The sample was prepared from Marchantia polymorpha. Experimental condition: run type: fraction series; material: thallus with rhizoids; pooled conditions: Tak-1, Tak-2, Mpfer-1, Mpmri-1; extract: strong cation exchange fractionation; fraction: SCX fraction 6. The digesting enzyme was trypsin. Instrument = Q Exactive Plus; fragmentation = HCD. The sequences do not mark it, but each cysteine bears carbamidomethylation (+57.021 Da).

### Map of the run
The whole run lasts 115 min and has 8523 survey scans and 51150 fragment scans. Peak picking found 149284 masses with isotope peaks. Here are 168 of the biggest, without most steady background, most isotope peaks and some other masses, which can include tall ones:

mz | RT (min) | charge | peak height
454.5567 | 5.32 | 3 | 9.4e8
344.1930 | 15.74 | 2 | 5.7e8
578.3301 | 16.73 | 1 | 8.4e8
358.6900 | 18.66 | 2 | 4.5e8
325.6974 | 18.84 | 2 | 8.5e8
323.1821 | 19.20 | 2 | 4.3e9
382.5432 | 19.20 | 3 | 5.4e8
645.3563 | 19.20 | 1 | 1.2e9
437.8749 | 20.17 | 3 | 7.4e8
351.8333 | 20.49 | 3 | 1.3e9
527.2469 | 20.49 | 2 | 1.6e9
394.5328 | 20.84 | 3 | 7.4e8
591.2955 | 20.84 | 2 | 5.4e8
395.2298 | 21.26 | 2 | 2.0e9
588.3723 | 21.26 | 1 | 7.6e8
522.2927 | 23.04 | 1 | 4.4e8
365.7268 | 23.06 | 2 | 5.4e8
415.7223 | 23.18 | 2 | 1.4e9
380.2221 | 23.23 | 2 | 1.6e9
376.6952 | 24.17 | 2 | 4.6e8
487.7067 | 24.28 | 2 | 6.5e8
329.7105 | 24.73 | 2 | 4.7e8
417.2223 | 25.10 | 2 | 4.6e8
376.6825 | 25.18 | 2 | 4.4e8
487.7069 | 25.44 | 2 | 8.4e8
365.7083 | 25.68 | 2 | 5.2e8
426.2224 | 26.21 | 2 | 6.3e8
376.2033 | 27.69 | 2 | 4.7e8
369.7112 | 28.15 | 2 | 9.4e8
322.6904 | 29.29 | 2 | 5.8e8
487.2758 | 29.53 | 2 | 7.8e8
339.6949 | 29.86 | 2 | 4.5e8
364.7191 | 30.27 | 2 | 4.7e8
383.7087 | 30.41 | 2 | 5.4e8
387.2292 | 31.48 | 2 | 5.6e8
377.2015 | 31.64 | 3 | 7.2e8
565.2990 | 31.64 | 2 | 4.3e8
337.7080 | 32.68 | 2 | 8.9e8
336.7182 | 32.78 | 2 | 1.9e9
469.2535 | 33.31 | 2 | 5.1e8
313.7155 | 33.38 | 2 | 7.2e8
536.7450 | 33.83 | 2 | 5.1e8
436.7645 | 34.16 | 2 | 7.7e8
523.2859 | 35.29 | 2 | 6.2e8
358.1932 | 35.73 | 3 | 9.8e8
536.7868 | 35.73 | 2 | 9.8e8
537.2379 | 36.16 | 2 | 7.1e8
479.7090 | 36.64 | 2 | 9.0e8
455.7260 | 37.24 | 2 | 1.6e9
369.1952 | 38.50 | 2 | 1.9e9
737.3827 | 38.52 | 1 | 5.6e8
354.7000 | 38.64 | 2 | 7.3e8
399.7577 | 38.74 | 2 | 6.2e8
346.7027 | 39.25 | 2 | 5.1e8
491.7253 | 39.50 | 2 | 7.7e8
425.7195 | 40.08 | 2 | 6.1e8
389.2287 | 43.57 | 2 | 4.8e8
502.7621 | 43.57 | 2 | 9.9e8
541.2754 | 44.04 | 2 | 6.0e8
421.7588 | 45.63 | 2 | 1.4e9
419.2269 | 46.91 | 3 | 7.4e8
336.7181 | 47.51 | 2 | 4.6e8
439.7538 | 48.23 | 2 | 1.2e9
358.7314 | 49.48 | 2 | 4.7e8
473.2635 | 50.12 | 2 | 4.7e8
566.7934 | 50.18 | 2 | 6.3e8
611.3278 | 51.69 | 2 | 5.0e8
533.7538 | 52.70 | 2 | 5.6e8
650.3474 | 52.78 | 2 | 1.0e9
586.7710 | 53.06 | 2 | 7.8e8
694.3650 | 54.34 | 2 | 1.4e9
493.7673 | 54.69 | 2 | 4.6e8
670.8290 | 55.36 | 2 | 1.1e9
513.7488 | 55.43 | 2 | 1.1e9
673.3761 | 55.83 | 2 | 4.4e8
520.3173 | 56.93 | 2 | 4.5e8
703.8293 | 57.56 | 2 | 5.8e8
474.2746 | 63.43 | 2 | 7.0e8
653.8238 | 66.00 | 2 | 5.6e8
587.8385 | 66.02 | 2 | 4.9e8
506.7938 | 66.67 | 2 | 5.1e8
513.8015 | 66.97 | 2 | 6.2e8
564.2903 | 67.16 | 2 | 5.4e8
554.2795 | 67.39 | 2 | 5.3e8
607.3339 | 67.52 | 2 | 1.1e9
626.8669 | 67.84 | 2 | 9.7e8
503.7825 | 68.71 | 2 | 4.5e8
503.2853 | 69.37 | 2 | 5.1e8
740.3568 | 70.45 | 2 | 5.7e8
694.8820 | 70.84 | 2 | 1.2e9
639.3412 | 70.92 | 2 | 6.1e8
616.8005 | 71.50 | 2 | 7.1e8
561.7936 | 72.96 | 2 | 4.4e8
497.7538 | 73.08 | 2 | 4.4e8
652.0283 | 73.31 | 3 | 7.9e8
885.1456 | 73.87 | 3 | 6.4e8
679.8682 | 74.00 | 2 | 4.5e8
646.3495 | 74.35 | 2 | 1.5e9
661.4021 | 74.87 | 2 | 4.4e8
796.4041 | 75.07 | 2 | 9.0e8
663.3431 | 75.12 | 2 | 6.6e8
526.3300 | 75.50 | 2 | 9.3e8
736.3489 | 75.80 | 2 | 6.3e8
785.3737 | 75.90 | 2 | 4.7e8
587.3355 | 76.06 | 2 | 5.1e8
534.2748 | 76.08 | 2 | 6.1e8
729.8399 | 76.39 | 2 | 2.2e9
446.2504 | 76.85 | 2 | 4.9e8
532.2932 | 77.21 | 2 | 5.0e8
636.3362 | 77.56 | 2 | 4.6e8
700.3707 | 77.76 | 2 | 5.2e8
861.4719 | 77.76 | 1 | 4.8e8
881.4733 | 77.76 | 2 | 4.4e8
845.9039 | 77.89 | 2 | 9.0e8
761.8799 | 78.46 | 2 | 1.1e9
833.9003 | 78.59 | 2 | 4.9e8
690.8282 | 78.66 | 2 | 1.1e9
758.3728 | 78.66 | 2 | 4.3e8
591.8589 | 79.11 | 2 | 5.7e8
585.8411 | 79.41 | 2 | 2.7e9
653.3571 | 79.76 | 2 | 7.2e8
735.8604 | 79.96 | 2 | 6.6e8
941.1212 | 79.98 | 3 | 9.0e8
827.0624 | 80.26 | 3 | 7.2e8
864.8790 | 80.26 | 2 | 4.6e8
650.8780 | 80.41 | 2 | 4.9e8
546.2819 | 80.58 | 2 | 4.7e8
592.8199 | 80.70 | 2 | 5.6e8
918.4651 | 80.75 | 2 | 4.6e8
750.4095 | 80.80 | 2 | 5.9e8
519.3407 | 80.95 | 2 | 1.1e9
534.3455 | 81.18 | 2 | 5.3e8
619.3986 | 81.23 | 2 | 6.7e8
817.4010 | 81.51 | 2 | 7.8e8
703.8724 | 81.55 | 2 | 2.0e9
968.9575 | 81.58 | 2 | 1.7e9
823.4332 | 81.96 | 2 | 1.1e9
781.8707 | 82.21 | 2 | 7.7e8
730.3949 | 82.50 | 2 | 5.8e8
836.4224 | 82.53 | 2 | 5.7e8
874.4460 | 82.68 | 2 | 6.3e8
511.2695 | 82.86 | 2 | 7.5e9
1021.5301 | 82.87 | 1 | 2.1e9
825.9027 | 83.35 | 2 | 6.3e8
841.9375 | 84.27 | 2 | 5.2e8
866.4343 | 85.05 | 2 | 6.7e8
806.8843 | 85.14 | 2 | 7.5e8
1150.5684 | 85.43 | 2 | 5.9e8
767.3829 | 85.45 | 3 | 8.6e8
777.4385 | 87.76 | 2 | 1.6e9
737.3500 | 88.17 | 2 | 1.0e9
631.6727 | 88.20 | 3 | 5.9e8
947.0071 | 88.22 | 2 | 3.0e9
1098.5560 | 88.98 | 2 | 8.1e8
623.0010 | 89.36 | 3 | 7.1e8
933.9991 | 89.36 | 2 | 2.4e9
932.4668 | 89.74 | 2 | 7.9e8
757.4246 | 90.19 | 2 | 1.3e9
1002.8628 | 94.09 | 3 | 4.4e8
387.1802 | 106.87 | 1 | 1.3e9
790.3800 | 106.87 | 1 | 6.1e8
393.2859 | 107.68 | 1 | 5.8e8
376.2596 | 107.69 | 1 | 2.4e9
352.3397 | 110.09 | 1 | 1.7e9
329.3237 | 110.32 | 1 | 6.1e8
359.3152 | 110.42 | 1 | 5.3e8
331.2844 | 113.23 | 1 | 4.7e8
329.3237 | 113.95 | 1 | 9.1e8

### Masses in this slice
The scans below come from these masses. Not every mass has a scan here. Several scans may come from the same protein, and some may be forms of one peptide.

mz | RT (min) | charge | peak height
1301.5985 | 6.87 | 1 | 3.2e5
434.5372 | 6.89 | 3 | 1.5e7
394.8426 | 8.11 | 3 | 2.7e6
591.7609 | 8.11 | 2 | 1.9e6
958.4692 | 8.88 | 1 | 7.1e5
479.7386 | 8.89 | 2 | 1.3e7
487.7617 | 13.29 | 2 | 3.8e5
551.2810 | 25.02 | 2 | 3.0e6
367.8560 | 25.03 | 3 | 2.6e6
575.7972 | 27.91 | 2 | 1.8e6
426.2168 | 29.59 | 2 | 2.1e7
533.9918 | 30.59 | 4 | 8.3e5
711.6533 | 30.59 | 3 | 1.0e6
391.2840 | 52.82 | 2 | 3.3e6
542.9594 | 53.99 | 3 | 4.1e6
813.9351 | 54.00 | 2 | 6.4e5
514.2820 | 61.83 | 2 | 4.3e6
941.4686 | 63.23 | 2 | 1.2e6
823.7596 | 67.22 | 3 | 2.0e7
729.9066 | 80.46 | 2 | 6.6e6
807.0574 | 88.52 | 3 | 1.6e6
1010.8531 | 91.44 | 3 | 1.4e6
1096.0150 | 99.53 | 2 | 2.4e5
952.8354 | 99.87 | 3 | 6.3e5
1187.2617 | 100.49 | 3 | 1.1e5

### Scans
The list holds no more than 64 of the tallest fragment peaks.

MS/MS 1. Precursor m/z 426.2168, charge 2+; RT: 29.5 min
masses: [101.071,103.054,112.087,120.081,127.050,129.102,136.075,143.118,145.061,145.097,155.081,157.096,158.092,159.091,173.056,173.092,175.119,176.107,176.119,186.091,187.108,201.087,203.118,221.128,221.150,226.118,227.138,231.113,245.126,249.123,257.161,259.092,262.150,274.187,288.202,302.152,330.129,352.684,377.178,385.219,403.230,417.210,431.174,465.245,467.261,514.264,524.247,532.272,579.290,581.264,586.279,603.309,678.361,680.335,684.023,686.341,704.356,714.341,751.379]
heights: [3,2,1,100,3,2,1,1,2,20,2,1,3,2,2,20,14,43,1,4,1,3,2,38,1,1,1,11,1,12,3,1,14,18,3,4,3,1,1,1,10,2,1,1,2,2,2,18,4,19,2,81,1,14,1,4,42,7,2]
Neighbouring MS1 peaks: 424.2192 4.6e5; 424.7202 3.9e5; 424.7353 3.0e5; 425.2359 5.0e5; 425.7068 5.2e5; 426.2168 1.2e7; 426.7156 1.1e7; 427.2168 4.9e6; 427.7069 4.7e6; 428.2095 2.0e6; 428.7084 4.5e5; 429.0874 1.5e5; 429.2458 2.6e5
ID: FTAEEVR 0.98
From: Arf-GAP domain-containing protein (Mp_5g14170, A0AAF6BI78)
Labelled peaks: 112.087 -> imm R-NH3 | 120.081 -> imm F | 145.097 -> internal TA-CO | 155.081 -> internal TA-H2O | 158.092 -> y1-NH3 | 173.092 -> internal TA | 175.119 -> y1 | 201.087 -> internal AE | 221.128 -> a2 | 231.113 -> b2-H2O | 249.123 -> b2 | 257.161 -> y2-NH3 | 259.092 -> internal EE | 274.187 -> y2 | 302.152 -> b3-H2O | 330.129 -> internal AEE | 352.684 -> y6++ | 385.219 -> y3-H2O | 403.230 -> y3 | 417.210 -> precursor-H2O++ | 431.174 -> internal TAEE | 514.264 -> y4-H2O | 532.272 -> y4 | 586.279 -> y5-NH3 | 603.309 -> y5 | 686.341 -> y6-H2O | 704.356 -> y6

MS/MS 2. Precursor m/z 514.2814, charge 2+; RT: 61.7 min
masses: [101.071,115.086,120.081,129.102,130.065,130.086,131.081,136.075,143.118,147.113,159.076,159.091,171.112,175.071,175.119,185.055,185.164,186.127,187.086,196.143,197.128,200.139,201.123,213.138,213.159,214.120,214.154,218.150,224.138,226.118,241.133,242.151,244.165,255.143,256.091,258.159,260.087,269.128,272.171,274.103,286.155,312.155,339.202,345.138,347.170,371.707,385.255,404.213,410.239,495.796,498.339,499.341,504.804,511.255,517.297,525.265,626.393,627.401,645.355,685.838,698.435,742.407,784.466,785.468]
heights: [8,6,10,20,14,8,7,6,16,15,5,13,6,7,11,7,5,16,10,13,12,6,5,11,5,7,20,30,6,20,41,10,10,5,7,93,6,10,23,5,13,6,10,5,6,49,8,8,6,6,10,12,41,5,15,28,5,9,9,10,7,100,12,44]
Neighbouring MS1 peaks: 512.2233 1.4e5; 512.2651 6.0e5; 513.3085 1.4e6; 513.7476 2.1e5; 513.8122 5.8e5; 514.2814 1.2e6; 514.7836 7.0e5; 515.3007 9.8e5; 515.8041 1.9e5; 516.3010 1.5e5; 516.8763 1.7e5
ID: WVPQLADAK 0.99
From: hydroxymethylglutaryl-CoA lyase (AXG93_2587s1620, A0A176WQR0)
Labelled peaks: 101.071 -> imm Q | 129.102 -> y1-H2O | 130.086 -> y1-NH3 | 147.113 -> y1 | 159.091 -> imm W | 200.139 -> y2-H2O | 201.123 -> y2-NH3 | 218.150 -> y2 | 258.159 -> a2 | 286.155 -> b2 | 339.202 -> internal PQL | 371.707 -> y7++ | 404.213 -> y4 | 410.239 -> internal PQLA | 517.297 -> y5 | 525.265 -> internal PQLAD | 645.355 -> y6 | 742.407 -> y7
Another precursor seems to contribute: QLSAQLIPR [z=2] - 175.119 -> y1 | 242.151 -> b2 | 272.171 -> y2 | 385.255 -> y3 | 498.339 -> y4 | 626.393 -> y5 | 784.466 -> y7

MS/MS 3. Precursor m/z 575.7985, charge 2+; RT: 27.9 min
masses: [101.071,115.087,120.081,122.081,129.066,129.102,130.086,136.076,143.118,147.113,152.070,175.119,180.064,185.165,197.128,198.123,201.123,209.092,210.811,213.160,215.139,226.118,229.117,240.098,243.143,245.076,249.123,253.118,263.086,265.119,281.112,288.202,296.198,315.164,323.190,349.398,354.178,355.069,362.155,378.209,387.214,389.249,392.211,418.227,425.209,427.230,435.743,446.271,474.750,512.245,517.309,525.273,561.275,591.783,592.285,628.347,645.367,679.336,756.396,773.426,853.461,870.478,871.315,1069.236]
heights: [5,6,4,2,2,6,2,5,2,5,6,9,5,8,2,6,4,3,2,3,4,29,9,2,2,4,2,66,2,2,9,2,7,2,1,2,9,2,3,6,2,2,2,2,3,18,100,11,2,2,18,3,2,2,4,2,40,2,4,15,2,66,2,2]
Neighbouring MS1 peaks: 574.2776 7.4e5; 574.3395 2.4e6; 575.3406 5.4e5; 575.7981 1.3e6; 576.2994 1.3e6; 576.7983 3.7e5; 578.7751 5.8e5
ID: no peptide assigned

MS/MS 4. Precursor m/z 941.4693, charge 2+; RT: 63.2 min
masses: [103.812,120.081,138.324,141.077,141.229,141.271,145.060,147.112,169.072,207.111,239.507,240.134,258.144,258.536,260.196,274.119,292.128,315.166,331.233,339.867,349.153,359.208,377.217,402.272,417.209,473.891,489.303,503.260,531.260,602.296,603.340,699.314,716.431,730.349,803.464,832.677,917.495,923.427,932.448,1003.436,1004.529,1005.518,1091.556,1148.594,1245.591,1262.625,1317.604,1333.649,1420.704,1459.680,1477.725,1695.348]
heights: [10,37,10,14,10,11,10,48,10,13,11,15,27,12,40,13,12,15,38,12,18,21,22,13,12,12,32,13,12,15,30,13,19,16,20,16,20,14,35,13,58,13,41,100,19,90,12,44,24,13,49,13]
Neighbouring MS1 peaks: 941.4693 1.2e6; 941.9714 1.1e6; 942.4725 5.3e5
ID: LGSFGSANGSSNSLNSAAIK 0.99
From: Arf-GAP domain-containing protein (Mp_5g14170, A0AAF6BI78)
Labelled peaks: 120.081 -> imm F | 145.060 -> internal GS | 147.112 -> y1 | 240.134 -> b3-H2O | 258.144 -> b3 | 260.196 -> y2 | 274.119 -> internal GSF-H2O | 292.128 -> internal GSF | 315.166 -> internal NSL | 331.233 -> y3 | 402.272 -> y4 | 489.303 -> y5 | 531.260 -> b6-H2O | 602.296 -> b7-H2O | 603.340 -> y6 | 716.431 -> y7 | 730.349 -> y16-H2O++ | 803.464 -> y8 | 917.495 -> y9 | 932.448 -> precursor-H2O++ | 1004.529 -> y10 | 1091.556 -> y11 | 1148.594 -> y12 | 1245.591 -> y13-NH3 | 1262.625 -> y13 | 1333.649 -> y14 | 1420.704 -> y15 | 1477.725 -> y16

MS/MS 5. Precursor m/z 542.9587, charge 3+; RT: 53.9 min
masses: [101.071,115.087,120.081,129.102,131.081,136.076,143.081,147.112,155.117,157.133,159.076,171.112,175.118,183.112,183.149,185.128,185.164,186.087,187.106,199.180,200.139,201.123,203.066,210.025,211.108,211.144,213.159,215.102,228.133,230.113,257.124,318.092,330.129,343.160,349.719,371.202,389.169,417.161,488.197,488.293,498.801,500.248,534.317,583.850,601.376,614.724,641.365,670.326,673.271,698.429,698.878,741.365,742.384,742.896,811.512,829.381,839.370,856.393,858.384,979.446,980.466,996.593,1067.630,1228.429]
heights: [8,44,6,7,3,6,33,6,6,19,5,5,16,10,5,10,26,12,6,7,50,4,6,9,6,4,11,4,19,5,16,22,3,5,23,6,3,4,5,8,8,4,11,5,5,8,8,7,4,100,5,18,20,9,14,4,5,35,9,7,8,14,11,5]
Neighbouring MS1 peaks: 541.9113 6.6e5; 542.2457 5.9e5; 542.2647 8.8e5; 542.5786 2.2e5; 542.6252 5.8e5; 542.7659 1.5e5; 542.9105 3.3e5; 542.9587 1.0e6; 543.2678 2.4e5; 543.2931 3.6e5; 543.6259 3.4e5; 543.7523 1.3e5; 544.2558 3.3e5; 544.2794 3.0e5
ID: AASDDVAGQIPLANKR via the M+1 peak 0.99
From: 4a-hydroxytetrahydrobiopterin dehydratase (Mp_7g07470, A0AAF6BX40)
Labelled peaks: 101.071 -> imm Q | 115.087 -> a2 | 131.081 -> internal AS-CO | 143.081 -> b2 | 157.133 -> internal LA-CO | 159.076 -> internal AS | 171.112 -> internal VA | 175.118 -> y1 | 183.149 -> internal IP-CO | 185.128 -> internal LA | 186.087 -> internal GQ | 187.106 -> internal DV-CO | 203.066 -> internal SD | 211.144 -> internal IP | 215.102 -> internal DV | 228.133 -> internal VAG | 230.113 -> b3 | 257.124 -> internal AGQ | 318.092 -> internal SDD | 330.129 -> internal DDV | 343.160 -> internal DVAG | 349.719 -> y6++ | 417.161 -> internal SDDV | 488.293 -> y4 | 498.801 -> y9++ | 534.317 -> y10++ | 583.850 -> y11++ | 601.376 -> y5 | 641.365 -> y12++ | 698.429 -> y6 | 698.878 -> y13++ | 811.512 -> y7 | 996.593 -> y9 | 1067.630 -> y10

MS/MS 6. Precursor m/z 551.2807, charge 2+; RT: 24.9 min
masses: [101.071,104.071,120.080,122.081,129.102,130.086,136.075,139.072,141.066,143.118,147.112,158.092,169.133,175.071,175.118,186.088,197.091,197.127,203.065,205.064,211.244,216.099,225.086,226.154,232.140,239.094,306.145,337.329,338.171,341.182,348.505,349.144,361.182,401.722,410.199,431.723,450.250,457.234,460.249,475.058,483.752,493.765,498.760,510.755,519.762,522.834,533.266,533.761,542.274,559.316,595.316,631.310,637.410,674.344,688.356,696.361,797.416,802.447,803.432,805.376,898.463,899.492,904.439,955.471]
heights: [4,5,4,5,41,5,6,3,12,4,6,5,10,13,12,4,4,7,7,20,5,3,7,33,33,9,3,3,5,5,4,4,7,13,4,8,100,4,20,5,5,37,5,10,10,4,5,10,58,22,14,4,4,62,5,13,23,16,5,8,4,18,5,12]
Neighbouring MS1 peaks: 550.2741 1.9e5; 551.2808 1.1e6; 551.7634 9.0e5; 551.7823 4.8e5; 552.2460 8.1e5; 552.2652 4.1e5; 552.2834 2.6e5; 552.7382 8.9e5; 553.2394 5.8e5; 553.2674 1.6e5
ID: DSPKDVVEGR 0.99
From: Rho termination factor-like N-terminal domain-containing protein (AXG93_960s1000, A0A176VIC5)
Labelled peaks: 158.092 -> y1-NH3 | 175.071 -> a2 | 175.118 -> y1 | 203.065 -> b2 | 226.154 -> internal PK | 232.140 -> y2 | 341.182 -> internal PKD | 361.182 -> y3 | 401.722 -> y7++ | 410.199 -> b4-H2O | 450.250 -> y8++ | 460.249 -> y4 | 493.765 -> y9++ | 542.274 -> precursor-H2O++ | 559.316 -> y5 | 674.344 -> y6 | 899.492 -> y8
Another precursor seems to contribute: M[Oxidation]GTTTGYTVR [z=2] - 205.064 -> b2 | 595.316 -> y5 | 696.361 -> y6 | 797.416 -> y7 | 898.463 -> y8

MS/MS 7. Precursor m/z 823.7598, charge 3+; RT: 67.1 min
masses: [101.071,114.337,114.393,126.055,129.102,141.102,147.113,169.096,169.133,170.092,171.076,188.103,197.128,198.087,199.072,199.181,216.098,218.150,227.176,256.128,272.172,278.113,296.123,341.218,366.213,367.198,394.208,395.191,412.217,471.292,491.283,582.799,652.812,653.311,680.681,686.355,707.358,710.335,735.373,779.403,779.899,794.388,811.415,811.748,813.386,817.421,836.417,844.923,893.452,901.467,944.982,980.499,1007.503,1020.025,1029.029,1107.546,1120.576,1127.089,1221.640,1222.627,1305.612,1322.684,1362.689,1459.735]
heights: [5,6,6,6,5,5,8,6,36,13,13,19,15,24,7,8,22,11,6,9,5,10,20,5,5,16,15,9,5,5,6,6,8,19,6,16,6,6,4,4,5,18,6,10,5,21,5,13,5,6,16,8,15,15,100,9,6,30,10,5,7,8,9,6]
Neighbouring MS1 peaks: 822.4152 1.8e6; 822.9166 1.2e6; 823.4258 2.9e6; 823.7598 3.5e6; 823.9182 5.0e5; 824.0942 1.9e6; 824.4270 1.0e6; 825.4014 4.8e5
ID: QSPVPASIGATHTTLNVSSESSVAK via the M+1 peak 0.99
From: Rho termination factor-like N-terminal domain-containing protein (AXG93_960s1000, A0A176VIC5)
Labelled peaks: 101.071 -> a1 | 129.102 -> y1-H2O | 141.102 -> internal PA-CO | 147.113 -> y1 | 169.096 -> internal PA | 169.133 -> internal PV-CO | 188.103 -> a2 | 197.128 -> internal PV | 198.087 -> b2-H2O | 199.072 -> b2-NH3 | 216.098 -> b2 | 218.150 -> y2 | 256.128 -> internal PAS | 296.123 -> b3-NH3 | 394.208 -> b4-H2O | 395.191 -> b4-NH3 | 412.217 -> b4 | 491.283 -> y5 | 707.358 -> y7 | 779.403 -> b16-H2O++ | 779.899 -> b16-NH3++ | 794.388 -> y8 | 817.421 -> precursor-H2O+++ | 836.417 -> y17-NH3++ | 844.923 -> y17++ | 893.452 -> y9 | 901.467 -> y18++ | 944.982 -> y19++ | 980.499 -> y20++ | 1007.503 -> y10 | 1020.025 -> y21-H2O++ | 1029.029 -> y21++ | 1120.576 -> y11 | 1127.089 -> y23++ | 1221.640 -> y12 | 1322.684 -> y13 | 1459.735 -> y14

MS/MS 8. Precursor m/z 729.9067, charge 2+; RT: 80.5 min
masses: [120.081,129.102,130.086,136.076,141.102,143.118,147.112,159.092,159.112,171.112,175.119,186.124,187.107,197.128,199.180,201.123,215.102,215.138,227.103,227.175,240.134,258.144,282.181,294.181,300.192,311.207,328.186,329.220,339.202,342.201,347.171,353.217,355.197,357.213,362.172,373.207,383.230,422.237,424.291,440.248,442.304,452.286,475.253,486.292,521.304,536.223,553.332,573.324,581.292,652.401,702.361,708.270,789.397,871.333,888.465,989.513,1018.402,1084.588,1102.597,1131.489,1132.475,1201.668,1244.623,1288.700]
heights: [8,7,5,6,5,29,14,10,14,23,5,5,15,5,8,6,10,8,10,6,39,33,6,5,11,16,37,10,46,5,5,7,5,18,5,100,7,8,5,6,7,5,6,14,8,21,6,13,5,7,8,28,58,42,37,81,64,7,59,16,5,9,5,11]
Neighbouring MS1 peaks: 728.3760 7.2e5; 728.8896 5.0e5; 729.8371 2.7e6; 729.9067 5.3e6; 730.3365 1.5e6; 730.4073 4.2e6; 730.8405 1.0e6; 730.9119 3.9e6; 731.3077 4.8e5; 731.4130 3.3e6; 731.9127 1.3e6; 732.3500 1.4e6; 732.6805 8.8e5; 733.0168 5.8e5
ID: GLSVLTVSESLPEK 0.99
From: Rho termination factor-like N-terminal domain-containing protein (AXG93_960s1000, A0A176VIC5)
Labelled peaks: 129.102 -> y1-H2O | 130.086 -> y1-NH3 | 143.118 -> a2 | 147.112 -> y1 | 159.112 -> internal SV-CO | 171.112 -> b2 | 187.107 -> internal SV | 197.128 -> internal LT-H2O | 201.123 -> internal LS | 215.138 -> internal LT | 227.103 -> internal PE | 240.134 -> b3-H2O | 258.144 -> b3 | 282.181 -> internal LSV-H2O | 300.192 -> internal LSV | 329.220 -> a4 | 339.202 -> b4-H2O | 355.197 -> y3-H2O | 357.213 -> b4 | 373.207 -> y3 | 452.286 -> b5-H2O | 486.292 -> y4 | 553.332 -> b6-H2O | 573.324 -> y5 | 652.401 -> b7-H2O | 702.361 -> y6 | 789.397 -> y7 | 888.465 -> y8 | 989.513 -> y9 | 1084.588 -> y10-H2O | 1102.597 -> y10 | 1201.668 -> y11 | 1288.700 -> y12

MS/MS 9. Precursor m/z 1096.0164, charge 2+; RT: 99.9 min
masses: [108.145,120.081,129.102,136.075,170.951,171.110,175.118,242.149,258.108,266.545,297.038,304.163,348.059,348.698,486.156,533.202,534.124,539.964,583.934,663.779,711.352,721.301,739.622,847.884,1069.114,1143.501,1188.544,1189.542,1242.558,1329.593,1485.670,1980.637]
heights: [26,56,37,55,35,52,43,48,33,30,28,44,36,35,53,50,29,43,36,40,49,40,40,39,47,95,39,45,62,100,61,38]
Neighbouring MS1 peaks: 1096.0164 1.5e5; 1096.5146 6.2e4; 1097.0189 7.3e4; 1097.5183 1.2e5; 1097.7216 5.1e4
ID: unassigned

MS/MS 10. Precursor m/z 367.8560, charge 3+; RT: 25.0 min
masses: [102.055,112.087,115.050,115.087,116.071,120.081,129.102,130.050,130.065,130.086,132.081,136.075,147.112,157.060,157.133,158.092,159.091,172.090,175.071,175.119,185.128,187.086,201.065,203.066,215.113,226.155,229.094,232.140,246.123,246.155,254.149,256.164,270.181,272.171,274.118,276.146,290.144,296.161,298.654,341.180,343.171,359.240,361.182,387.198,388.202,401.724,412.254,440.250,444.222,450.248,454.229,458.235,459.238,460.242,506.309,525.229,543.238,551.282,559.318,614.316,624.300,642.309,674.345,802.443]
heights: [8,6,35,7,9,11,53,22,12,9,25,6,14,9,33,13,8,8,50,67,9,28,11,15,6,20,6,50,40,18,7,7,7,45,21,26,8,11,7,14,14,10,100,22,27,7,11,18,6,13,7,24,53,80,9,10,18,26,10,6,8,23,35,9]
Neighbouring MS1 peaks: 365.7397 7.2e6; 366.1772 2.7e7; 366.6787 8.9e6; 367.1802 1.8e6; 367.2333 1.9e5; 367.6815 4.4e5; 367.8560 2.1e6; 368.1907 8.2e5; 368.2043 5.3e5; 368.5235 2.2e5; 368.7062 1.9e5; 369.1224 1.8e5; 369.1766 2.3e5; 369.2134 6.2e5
The same neutral mass as scan 6, at another charge and at about the same time. The peaks in common include that scan's b2, y1, y2, y3, y5, y6, y7++ and y8++.
ID: DSPKDVVEGR 0.99
From: Rho termination factor-like N-terminal domain-containing protein (AXG93_960s1000, A0A176VIC5)
Labelled peaks: 102.055 -> imm E | 112.087 -> imm R-NH3 | 158.092 -> y1-NH3 | 172.090 -> y3-H2O++ | 175.071 -> a2 | 175.119 -> y1 | 203.066 -> b2 | 215.113 -> y2-NH3 | 232.140 -> y2 | 341.180 -> internal PKD | 343.171 -> y3-H2O | 361.182 -> y3 | 401.724 -> y7++ | 440.250 -> internal PKDV | 450.248 -> y8++ | 525.229 -> b5-H2O | 543.238 -> b5 | 551.282 -> precursor++ | 559.318 -> y5 | 614.316 -> a6 | 624.300 -> b6-H2O | 642.309 -> b6 | 674.345 -> y6 | 802.443 -> y7

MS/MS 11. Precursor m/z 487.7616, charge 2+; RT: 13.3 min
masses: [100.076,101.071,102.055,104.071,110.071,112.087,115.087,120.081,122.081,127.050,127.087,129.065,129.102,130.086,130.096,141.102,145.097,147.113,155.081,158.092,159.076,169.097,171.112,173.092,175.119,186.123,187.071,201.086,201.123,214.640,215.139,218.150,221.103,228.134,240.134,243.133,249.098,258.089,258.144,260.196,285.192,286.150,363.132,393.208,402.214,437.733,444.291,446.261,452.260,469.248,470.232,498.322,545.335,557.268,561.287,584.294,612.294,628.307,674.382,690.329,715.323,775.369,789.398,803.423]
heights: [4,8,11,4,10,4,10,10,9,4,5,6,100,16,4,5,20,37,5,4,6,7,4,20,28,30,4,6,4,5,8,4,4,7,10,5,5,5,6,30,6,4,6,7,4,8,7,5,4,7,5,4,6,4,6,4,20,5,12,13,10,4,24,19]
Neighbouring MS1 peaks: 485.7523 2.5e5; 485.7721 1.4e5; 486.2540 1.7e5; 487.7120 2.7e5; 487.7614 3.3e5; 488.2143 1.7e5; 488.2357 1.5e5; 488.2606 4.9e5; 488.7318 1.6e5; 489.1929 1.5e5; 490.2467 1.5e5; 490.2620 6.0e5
ID: GKVEDADLK 0.99
From: F-box domain-containing protein (AXG93_3833s1240, A0A176VMQ6)
Labelled peaks: 102.055 -> imm E | 129.102 -> y1-H2O | 130.086 -> y1-NH3 | 147.113 -> y1 | 169.097 -> b2-NH3 | 186.123 -> b2 | 260.196 -> y2 | 285.192 -> b3 | 446.261 -> y4 | 561.287 -> y5 | 690.329 -> y6 | 715.323 -> b7 | 789.398 -> y7

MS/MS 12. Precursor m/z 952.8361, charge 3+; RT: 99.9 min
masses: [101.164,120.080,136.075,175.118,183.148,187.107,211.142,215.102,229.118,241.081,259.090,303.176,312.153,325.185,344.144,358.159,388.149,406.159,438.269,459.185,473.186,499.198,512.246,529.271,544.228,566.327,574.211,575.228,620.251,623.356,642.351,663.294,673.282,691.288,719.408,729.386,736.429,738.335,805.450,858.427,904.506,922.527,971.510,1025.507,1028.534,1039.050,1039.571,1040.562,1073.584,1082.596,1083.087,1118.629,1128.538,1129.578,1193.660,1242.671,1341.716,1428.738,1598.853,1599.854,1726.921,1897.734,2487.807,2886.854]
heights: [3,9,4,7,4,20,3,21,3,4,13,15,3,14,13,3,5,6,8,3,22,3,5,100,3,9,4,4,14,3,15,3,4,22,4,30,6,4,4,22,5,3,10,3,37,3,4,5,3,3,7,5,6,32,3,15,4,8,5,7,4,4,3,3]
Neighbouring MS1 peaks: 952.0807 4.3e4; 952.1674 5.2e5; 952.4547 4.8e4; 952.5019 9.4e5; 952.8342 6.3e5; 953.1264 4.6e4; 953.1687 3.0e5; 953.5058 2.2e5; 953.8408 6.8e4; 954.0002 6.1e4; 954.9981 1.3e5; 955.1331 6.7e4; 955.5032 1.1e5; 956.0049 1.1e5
ID: DVEEFAPLNIQGLSVLTGLESLPEQR via the M+2 peak 0.99
From: Rho termination factor-like N-terminal domain-containing protein (AXG93_960s1000, A0A176VIC5)
Labelled peaks: 120.080 -> imm F | 175.118 -> y1 | 183.148 -> internal PL-CO | 187.107 -> a2 | 211.142 -> internal PL | 215.102 -> b2 | 229.118 -> internal VE | 241.081 -> internal EE-H2O | 259.090 -> internal EE | 303.176 -> y2 | 325.185 -> internal PLN | 344.144 -> b3 | 358.159 -> internal VEE | 388.149 -> internal EEF-H2O | 406.159 -> internal EEF | 438.269 -> internal PLNI | 473.186 -> b4 | 512.246 -> y4-NH3 | 529.271 -> y4 | 566.327 -> internal PLNIQ | 620.251 -> b5 | 642.351 -> y5 | 663.294 -> a6 | 673.282 -> b6-H2O | 691.288 -> b6 | 729.386 -> y6 | 858.427 -> y7 | 971.510 -> y8 | 1028.534 -> y9 | 1073.584 -> y20-H2O++ | 1082.596 -> y20++ | 1128.538 -> b10 | 1129.578 -> y10 | 1242.671 -> y11 | 1341.716 -> y12 | 1598.853 -> y15 | 1599.854 -> y15 isotope | 1726.921 -> y16

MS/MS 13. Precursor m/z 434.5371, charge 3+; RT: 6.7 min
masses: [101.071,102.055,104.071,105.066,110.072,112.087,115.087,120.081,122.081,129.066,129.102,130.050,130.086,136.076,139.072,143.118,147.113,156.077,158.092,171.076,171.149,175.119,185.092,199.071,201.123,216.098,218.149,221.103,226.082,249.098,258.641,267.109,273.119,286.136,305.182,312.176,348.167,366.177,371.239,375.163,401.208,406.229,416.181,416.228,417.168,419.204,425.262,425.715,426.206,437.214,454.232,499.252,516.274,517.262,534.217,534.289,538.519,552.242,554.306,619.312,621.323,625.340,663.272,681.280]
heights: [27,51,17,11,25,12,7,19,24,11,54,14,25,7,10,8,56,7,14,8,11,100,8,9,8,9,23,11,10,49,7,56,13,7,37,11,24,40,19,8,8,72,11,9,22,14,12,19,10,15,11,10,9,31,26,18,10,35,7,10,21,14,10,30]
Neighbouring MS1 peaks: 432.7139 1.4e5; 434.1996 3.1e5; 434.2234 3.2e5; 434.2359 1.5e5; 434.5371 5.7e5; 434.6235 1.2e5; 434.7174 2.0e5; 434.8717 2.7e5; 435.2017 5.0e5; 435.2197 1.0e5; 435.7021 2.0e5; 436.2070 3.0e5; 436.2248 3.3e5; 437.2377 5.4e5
ID: EHVADESQTSAK 0.99
From: Rho termination factor-like N-terminal domain-containing protein (AXG93_960s1000, A0A176VIC5)
Labelled peaks: 101.071 -> imm Q | 102.055 -> a1 | 110.072 -> imm H | 129.102 -> y1-H2O | 130.086 -> y1-NH3 | 147.113 -> y1 | 201.123 -> y2-NH3 | 216.098 -> internal SQ | 218.149 -> y2 | 249.098 -> b2-H2O | 258.641 -> y5-H2O++ | 267.109 -> b2 | 305.182 -> y3 | 348.167 -> b3-H2O | 366.177 -> b3 | 406.229 -> y4 | 419.204 -> b4-H2O | 437.214 -> b4 | 516.274 -> y5-H2O | 517.262 -> y5-NH3 | 534.217 -> b10-NH3++ | 534.289 -> y5 | 552.242 -> b5 | 621.323 -> y6 | 663.272 -> b6-H2O | 681.280 -> b6

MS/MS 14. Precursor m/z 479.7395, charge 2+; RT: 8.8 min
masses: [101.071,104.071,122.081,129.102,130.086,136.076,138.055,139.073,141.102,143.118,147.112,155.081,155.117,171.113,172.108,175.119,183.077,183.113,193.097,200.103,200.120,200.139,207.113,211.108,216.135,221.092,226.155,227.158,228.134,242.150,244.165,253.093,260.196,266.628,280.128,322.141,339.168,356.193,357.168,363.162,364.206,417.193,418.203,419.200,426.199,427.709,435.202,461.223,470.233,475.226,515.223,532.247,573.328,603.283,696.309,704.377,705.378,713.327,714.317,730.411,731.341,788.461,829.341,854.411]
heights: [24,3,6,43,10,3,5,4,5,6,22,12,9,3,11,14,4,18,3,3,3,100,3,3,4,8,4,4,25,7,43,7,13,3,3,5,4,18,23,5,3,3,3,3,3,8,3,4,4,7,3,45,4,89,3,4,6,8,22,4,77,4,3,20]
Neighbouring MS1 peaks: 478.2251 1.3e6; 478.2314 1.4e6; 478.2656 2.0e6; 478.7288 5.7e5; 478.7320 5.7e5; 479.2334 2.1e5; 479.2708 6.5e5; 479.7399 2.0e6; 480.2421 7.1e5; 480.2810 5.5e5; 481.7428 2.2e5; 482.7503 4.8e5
ID: NLQAGGNER 0.99
From: Arf-GAP domain-containing protein (Mp_5g14170, A0AAF6BI78)
Labelled peaks: 101.071 -> imm Q | 172.108 -> internal QA-CO | 175.119 -> y1 | 200.103 -> internal QA | 200.139 -> a2 | 211.108 -> b2-NH3 | 228.134 -> b2 | 242.150 -> internal LQ | 266.628 -> y5++ | 339.168 -> b3-NH3 | 356.193 -> b3 | 357.168 -> y7-H2O++ | 418.203 -> y3 | 475.226 -> y4 | 515.223 -> y5-NH3 | 532.247 -> y5 | 603.283 -> y6 | 713.327 -> y7-H2O | 714.317 -> y7-NH3 | 731.341 -> y7

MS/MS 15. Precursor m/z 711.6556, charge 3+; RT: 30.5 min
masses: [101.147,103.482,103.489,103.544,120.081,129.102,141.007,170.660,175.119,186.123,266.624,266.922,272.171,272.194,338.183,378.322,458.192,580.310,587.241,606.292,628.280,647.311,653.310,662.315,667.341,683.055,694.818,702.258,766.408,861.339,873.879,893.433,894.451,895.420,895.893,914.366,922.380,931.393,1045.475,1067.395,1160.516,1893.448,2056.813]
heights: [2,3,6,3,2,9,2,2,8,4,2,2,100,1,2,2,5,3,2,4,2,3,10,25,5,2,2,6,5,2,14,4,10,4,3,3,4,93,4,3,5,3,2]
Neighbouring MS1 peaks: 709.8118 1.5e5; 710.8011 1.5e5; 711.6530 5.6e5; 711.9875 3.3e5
ID: DARDEDDRSSLGSPASSDPR 0.90
From: Arf-GAP domain-containing protein (Mp_5g14170, A0AAF6BI78)
Labelled peaks: 175.119 -> y1 | 272.171 -> y2 | 587.241 -> b5 | 873.879 -> b17++ | 895.893 -> y17++ | 922.380 -> b18-H2O++ | 931.393 -> b18++

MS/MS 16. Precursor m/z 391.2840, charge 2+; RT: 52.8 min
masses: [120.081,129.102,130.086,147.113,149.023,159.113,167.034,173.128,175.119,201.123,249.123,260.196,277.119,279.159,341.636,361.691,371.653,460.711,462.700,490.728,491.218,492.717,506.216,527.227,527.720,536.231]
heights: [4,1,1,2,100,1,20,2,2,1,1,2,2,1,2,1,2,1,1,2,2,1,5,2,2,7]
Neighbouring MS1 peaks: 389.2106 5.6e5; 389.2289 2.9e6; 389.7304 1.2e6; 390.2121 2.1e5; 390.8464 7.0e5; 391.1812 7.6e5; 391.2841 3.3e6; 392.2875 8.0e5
ID: no reliable match

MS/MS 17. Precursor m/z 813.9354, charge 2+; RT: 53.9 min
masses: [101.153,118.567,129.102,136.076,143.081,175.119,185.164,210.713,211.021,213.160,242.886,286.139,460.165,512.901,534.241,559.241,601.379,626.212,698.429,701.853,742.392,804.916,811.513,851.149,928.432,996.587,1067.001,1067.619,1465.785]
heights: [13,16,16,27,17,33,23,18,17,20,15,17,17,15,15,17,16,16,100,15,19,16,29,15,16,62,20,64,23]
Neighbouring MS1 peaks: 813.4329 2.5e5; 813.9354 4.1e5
ID: AASDDVAGQIPLANKR via the M+1 peak 0.99
From: 4a-hydroxytetrahydrobiopterin dehydratase (Mp_7g07470, A0AAF6BX40)
Labelled peaks: 143.081 -> b2 | 175.119 -> y1 | 286.139 -> internal DVA | 460.165 -> b5 | 559.241 -> b6 | 601.379 -> y5 | 698.429 -> y6 | 742.392 -> y14++ | 804.916 -> precursor-NH3++ | 811.513 -> y7 | 928.432 -> b10 | 996.587 -> y9 | 1067.619 -> y10 | 1465.785 -> y14-H2O

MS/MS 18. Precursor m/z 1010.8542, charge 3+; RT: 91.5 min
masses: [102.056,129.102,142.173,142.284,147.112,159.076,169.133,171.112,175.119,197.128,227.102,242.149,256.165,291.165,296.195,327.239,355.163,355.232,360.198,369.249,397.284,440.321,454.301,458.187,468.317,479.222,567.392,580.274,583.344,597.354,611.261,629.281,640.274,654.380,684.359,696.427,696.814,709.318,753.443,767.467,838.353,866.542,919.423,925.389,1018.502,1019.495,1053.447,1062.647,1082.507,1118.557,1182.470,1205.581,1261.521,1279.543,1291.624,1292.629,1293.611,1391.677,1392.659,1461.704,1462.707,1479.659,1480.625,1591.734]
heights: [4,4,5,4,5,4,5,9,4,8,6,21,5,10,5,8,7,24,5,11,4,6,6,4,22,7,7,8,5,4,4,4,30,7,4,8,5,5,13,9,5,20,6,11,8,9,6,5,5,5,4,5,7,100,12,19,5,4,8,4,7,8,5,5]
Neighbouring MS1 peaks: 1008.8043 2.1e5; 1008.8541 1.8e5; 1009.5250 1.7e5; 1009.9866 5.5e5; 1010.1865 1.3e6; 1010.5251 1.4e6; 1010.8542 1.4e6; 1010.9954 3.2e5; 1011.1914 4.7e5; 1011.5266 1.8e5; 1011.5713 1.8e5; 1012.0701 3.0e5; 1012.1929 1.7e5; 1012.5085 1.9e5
ID: VAALIVEGLPVVTGTESLPEQSEETGMGSK via the M+2 peak 0.99
From: Rho termination factor-like N-terminal domain-containing protein (AXG93_960s1000, A0A176VIC5)
Labelled peaks: 102.056 -> imm E | 129.102 -> y1-H2O | 147.112 -> y1 | 159.076 -> internal TG | 169.133 -> internal PV-CO | 171.112 -> b2 | 197.128 -> internal PV | 227.102 -> internal PE | 242.149 -> b3 | 256.165 -> internal AAL | 291.165 -> y3 | 296.195 -> internal PVV | 327.239 -> a4 | 355.163 -> y7++ | 355.232 -> b4 | 369.249 -> internal AALI | 440.321 -> a5 | 468.317 -> b5 | 479.222 -> y5 | 580.274 -> y6 | 640.274 -> y12++ | 696.427 -> b7 | 696.814 -> y13++ | 709.318 -> y7 | 753.443 -> b8 | 838.353 -> y8 | 925.389 -> y9 | 1053.447 -> y10 | 1062.647 -> b11 | 1261.521 -> y12-H2O | 1279.543 -> y12 | 1479.659 -> y14

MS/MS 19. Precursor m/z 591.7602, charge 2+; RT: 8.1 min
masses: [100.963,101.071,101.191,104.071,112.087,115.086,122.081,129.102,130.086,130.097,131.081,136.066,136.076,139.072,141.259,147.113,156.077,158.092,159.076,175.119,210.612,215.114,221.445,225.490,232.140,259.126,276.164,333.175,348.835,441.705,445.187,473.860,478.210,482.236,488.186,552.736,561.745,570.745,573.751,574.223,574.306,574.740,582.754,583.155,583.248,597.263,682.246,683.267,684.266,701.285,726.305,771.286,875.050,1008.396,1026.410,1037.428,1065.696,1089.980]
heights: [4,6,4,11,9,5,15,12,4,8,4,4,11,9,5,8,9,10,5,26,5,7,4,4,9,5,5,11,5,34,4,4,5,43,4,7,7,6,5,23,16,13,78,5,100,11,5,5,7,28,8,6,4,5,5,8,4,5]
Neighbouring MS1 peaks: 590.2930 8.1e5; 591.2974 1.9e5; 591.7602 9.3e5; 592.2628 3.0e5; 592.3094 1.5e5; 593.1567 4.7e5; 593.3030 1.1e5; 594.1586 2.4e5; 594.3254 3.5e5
ID: QGDREDSYGR 0.99
From: Arf-GAP domain-containing protein (Mp_5g14170, A0AAF6BI78)
Labelled peaks: 101.071 -> a1 | 112.087 -> imm R-NH3 | 136.076 -> imm Y | 158.092 -> a2 | 175.119 -> y1 | 215.114 -> y2-NH3 | 232.140 -> y2 | 441.705 -> y7++ | 482.236 -> y4 | 582.754 -> precursor-H2O++ | 583.248 -> precursor-NH3++ | 597.263 -> y5 | 683.267 -> b6-H2O | 684.266 -> b6-NH3 | 701.285 -> b6 | 726.305 -> y6 | 771.286 -> b7-NH3 | 1008.396 -> b9 | 1037.428 -> y9-NH3

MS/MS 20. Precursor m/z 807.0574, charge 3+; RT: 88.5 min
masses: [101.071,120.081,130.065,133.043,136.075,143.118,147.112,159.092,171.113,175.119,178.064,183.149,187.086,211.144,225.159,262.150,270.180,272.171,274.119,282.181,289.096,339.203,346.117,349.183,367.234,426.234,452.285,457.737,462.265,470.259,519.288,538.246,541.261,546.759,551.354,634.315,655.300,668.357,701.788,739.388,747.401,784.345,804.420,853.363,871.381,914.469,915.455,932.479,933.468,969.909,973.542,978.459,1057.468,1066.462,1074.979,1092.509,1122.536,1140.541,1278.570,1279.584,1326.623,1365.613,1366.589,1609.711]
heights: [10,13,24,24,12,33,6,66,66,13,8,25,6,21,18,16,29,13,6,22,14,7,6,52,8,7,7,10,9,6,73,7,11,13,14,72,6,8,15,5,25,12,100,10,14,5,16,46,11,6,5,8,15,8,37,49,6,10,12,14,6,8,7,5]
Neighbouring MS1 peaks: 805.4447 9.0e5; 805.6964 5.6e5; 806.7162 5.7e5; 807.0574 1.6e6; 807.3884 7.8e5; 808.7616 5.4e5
ID: none found

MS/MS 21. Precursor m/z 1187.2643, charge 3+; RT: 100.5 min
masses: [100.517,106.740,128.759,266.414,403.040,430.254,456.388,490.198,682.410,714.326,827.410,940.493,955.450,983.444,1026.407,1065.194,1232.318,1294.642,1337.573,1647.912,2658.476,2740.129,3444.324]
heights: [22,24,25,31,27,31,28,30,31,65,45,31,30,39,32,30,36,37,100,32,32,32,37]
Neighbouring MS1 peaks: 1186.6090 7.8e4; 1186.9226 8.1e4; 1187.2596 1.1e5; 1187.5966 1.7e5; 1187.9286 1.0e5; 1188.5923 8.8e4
ID: DVEEVAALIVEGLPVVTGTESLPEQSEETGM[Oxidation]VSK via the M+1 peak 0.60
From: Rho termination factor-like N-terminal domain-containing protein (AXG93_960s1000, A0A176VIC5), if the peptide is right
Labelled peaks: 714.326 -> b7 | 827.410 -> b8 | 940.493 -> b9 | 1337.573 -> y12

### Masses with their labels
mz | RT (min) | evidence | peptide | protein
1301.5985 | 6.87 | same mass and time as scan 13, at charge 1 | EHVADESQTSAK | Rho termination factor-like N-terminal domain-containing protein (A0A176VIC5)
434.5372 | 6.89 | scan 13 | EHVADESQTSAK | Rho termination factor-like N-terminal domain-containing protein (A0A176VIC5)
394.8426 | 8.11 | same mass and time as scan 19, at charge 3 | QGDREDSYGR | Arf-GAP domain-containing protein (A0AAF6BI78)
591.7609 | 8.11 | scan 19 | QGDREDSYGR | Arf-GAP domain-containing protein (A0AAF6BI78)
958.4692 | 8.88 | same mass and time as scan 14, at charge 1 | NLQAGGNER | Arf-GAP domain-containing protein (A0AAF6BI78)
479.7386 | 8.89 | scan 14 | NLQAGGNER | Arf-GAP domain-containing protein (A0AAF6BI78)
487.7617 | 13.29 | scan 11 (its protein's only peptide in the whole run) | GKVEDADLK | F-box domain-containing protein (A0A176VMQ6) (rests on one peptide)
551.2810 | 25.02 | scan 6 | DSPKDVVEGR | Rho termination factor-like N-terminal domain-containing protein (A0A176VIC5)
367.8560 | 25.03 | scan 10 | DSPKDVVEGR | Rho termination factor-like N-terminal domain-containing protein (A0A176VIC5)
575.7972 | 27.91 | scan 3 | no label | -
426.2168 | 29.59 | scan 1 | FTAEEVR | Arf-GAP domain-containing protein (A0AAF6BI78)
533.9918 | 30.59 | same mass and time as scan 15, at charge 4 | DARDEDDRSSLGSPASSDPR | Arf-GAP domain-containing protein (A0AAF6BI78)
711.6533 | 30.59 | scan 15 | DARDEDDRSSLGSPASSDPR | Arf-GAP domain-containing protein (A0AAF6BI78)
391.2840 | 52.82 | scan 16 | no label | -
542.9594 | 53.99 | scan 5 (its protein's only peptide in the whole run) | AASDDVAGQIPLANKR via the M+1 peak | 4a-hydroxytetrahydrobiopterin dehydratase (A0AAF6BX40) (rests on one peptide)
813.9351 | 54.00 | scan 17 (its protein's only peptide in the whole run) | AASDDVAGQIPLANKR via the M+1 peak | 4a-hydroxytetrahydrobiopterin dehydratase (A0AAF6BX40) (rests on one peptide)
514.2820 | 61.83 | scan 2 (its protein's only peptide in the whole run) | WVPQLADAK | hydroxymethylglutaryl-CoA lyase (A0A176WQR0) (rests on one peptide)
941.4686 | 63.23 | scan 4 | LGSFGSANGSSNSLNSAAIK | Arf-GAP domain-containing protein (A0AAF6BI78)
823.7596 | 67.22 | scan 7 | QSPVPASIGATHTTLNVSSESSVAK via the M+1 peak | Rho termination factor-like N-terminal domain-containing protein (A0A176VIC5)
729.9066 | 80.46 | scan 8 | GLSVLTVSESLPEK | Rho termination factor-like N-terminal domain-containing protein (A0A176VIC5)
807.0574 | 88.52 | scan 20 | no label | -
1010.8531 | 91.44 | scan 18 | VAALIVEGLPVVTGTESLPEQSEETGMGSK via the M+2 peak | Rho termination factor-like N-terminal domain-containing protein (A0A176VIC5)
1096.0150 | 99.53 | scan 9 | no label | -
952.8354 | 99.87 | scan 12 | DVEEFAPLNIQGLSVLTGLESLPEQR via the M+2 peak | Rho termination factor-like N-terminal domain-containing protein (A0A176VIC5)
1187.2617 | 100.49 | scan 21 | DVEEVAALIVEGLPVVTGTESLPEQSEETGM[Oxidation]VSK via the M+1 peak (uncertain) | Rho termination factor-like N-terminal domain-containing protein (A0A176VIC5), if the peptide is right

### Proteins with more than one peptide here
- Scans 1, 4, 14, 15 and 19: 5 peptides of Arf-GAP domain-containing protein (Mp_5g14170, A0AAF6BI78). These scans cover residues 69-84, 134-143, 306-325 and 333-352 of its 723 residues.
- Scans 6, 7, 8, 10, 12, 13 and 18: 6 peptides of Rho termination factor-like N-terminal domain-containing protein (AXG93_960s1000, A0A176VIC5). These scans cover residues 171-195, 248-259, 279-304, 448-477, 757-766 and 787-800 of its 852 residues. Scan 21 may belong here too.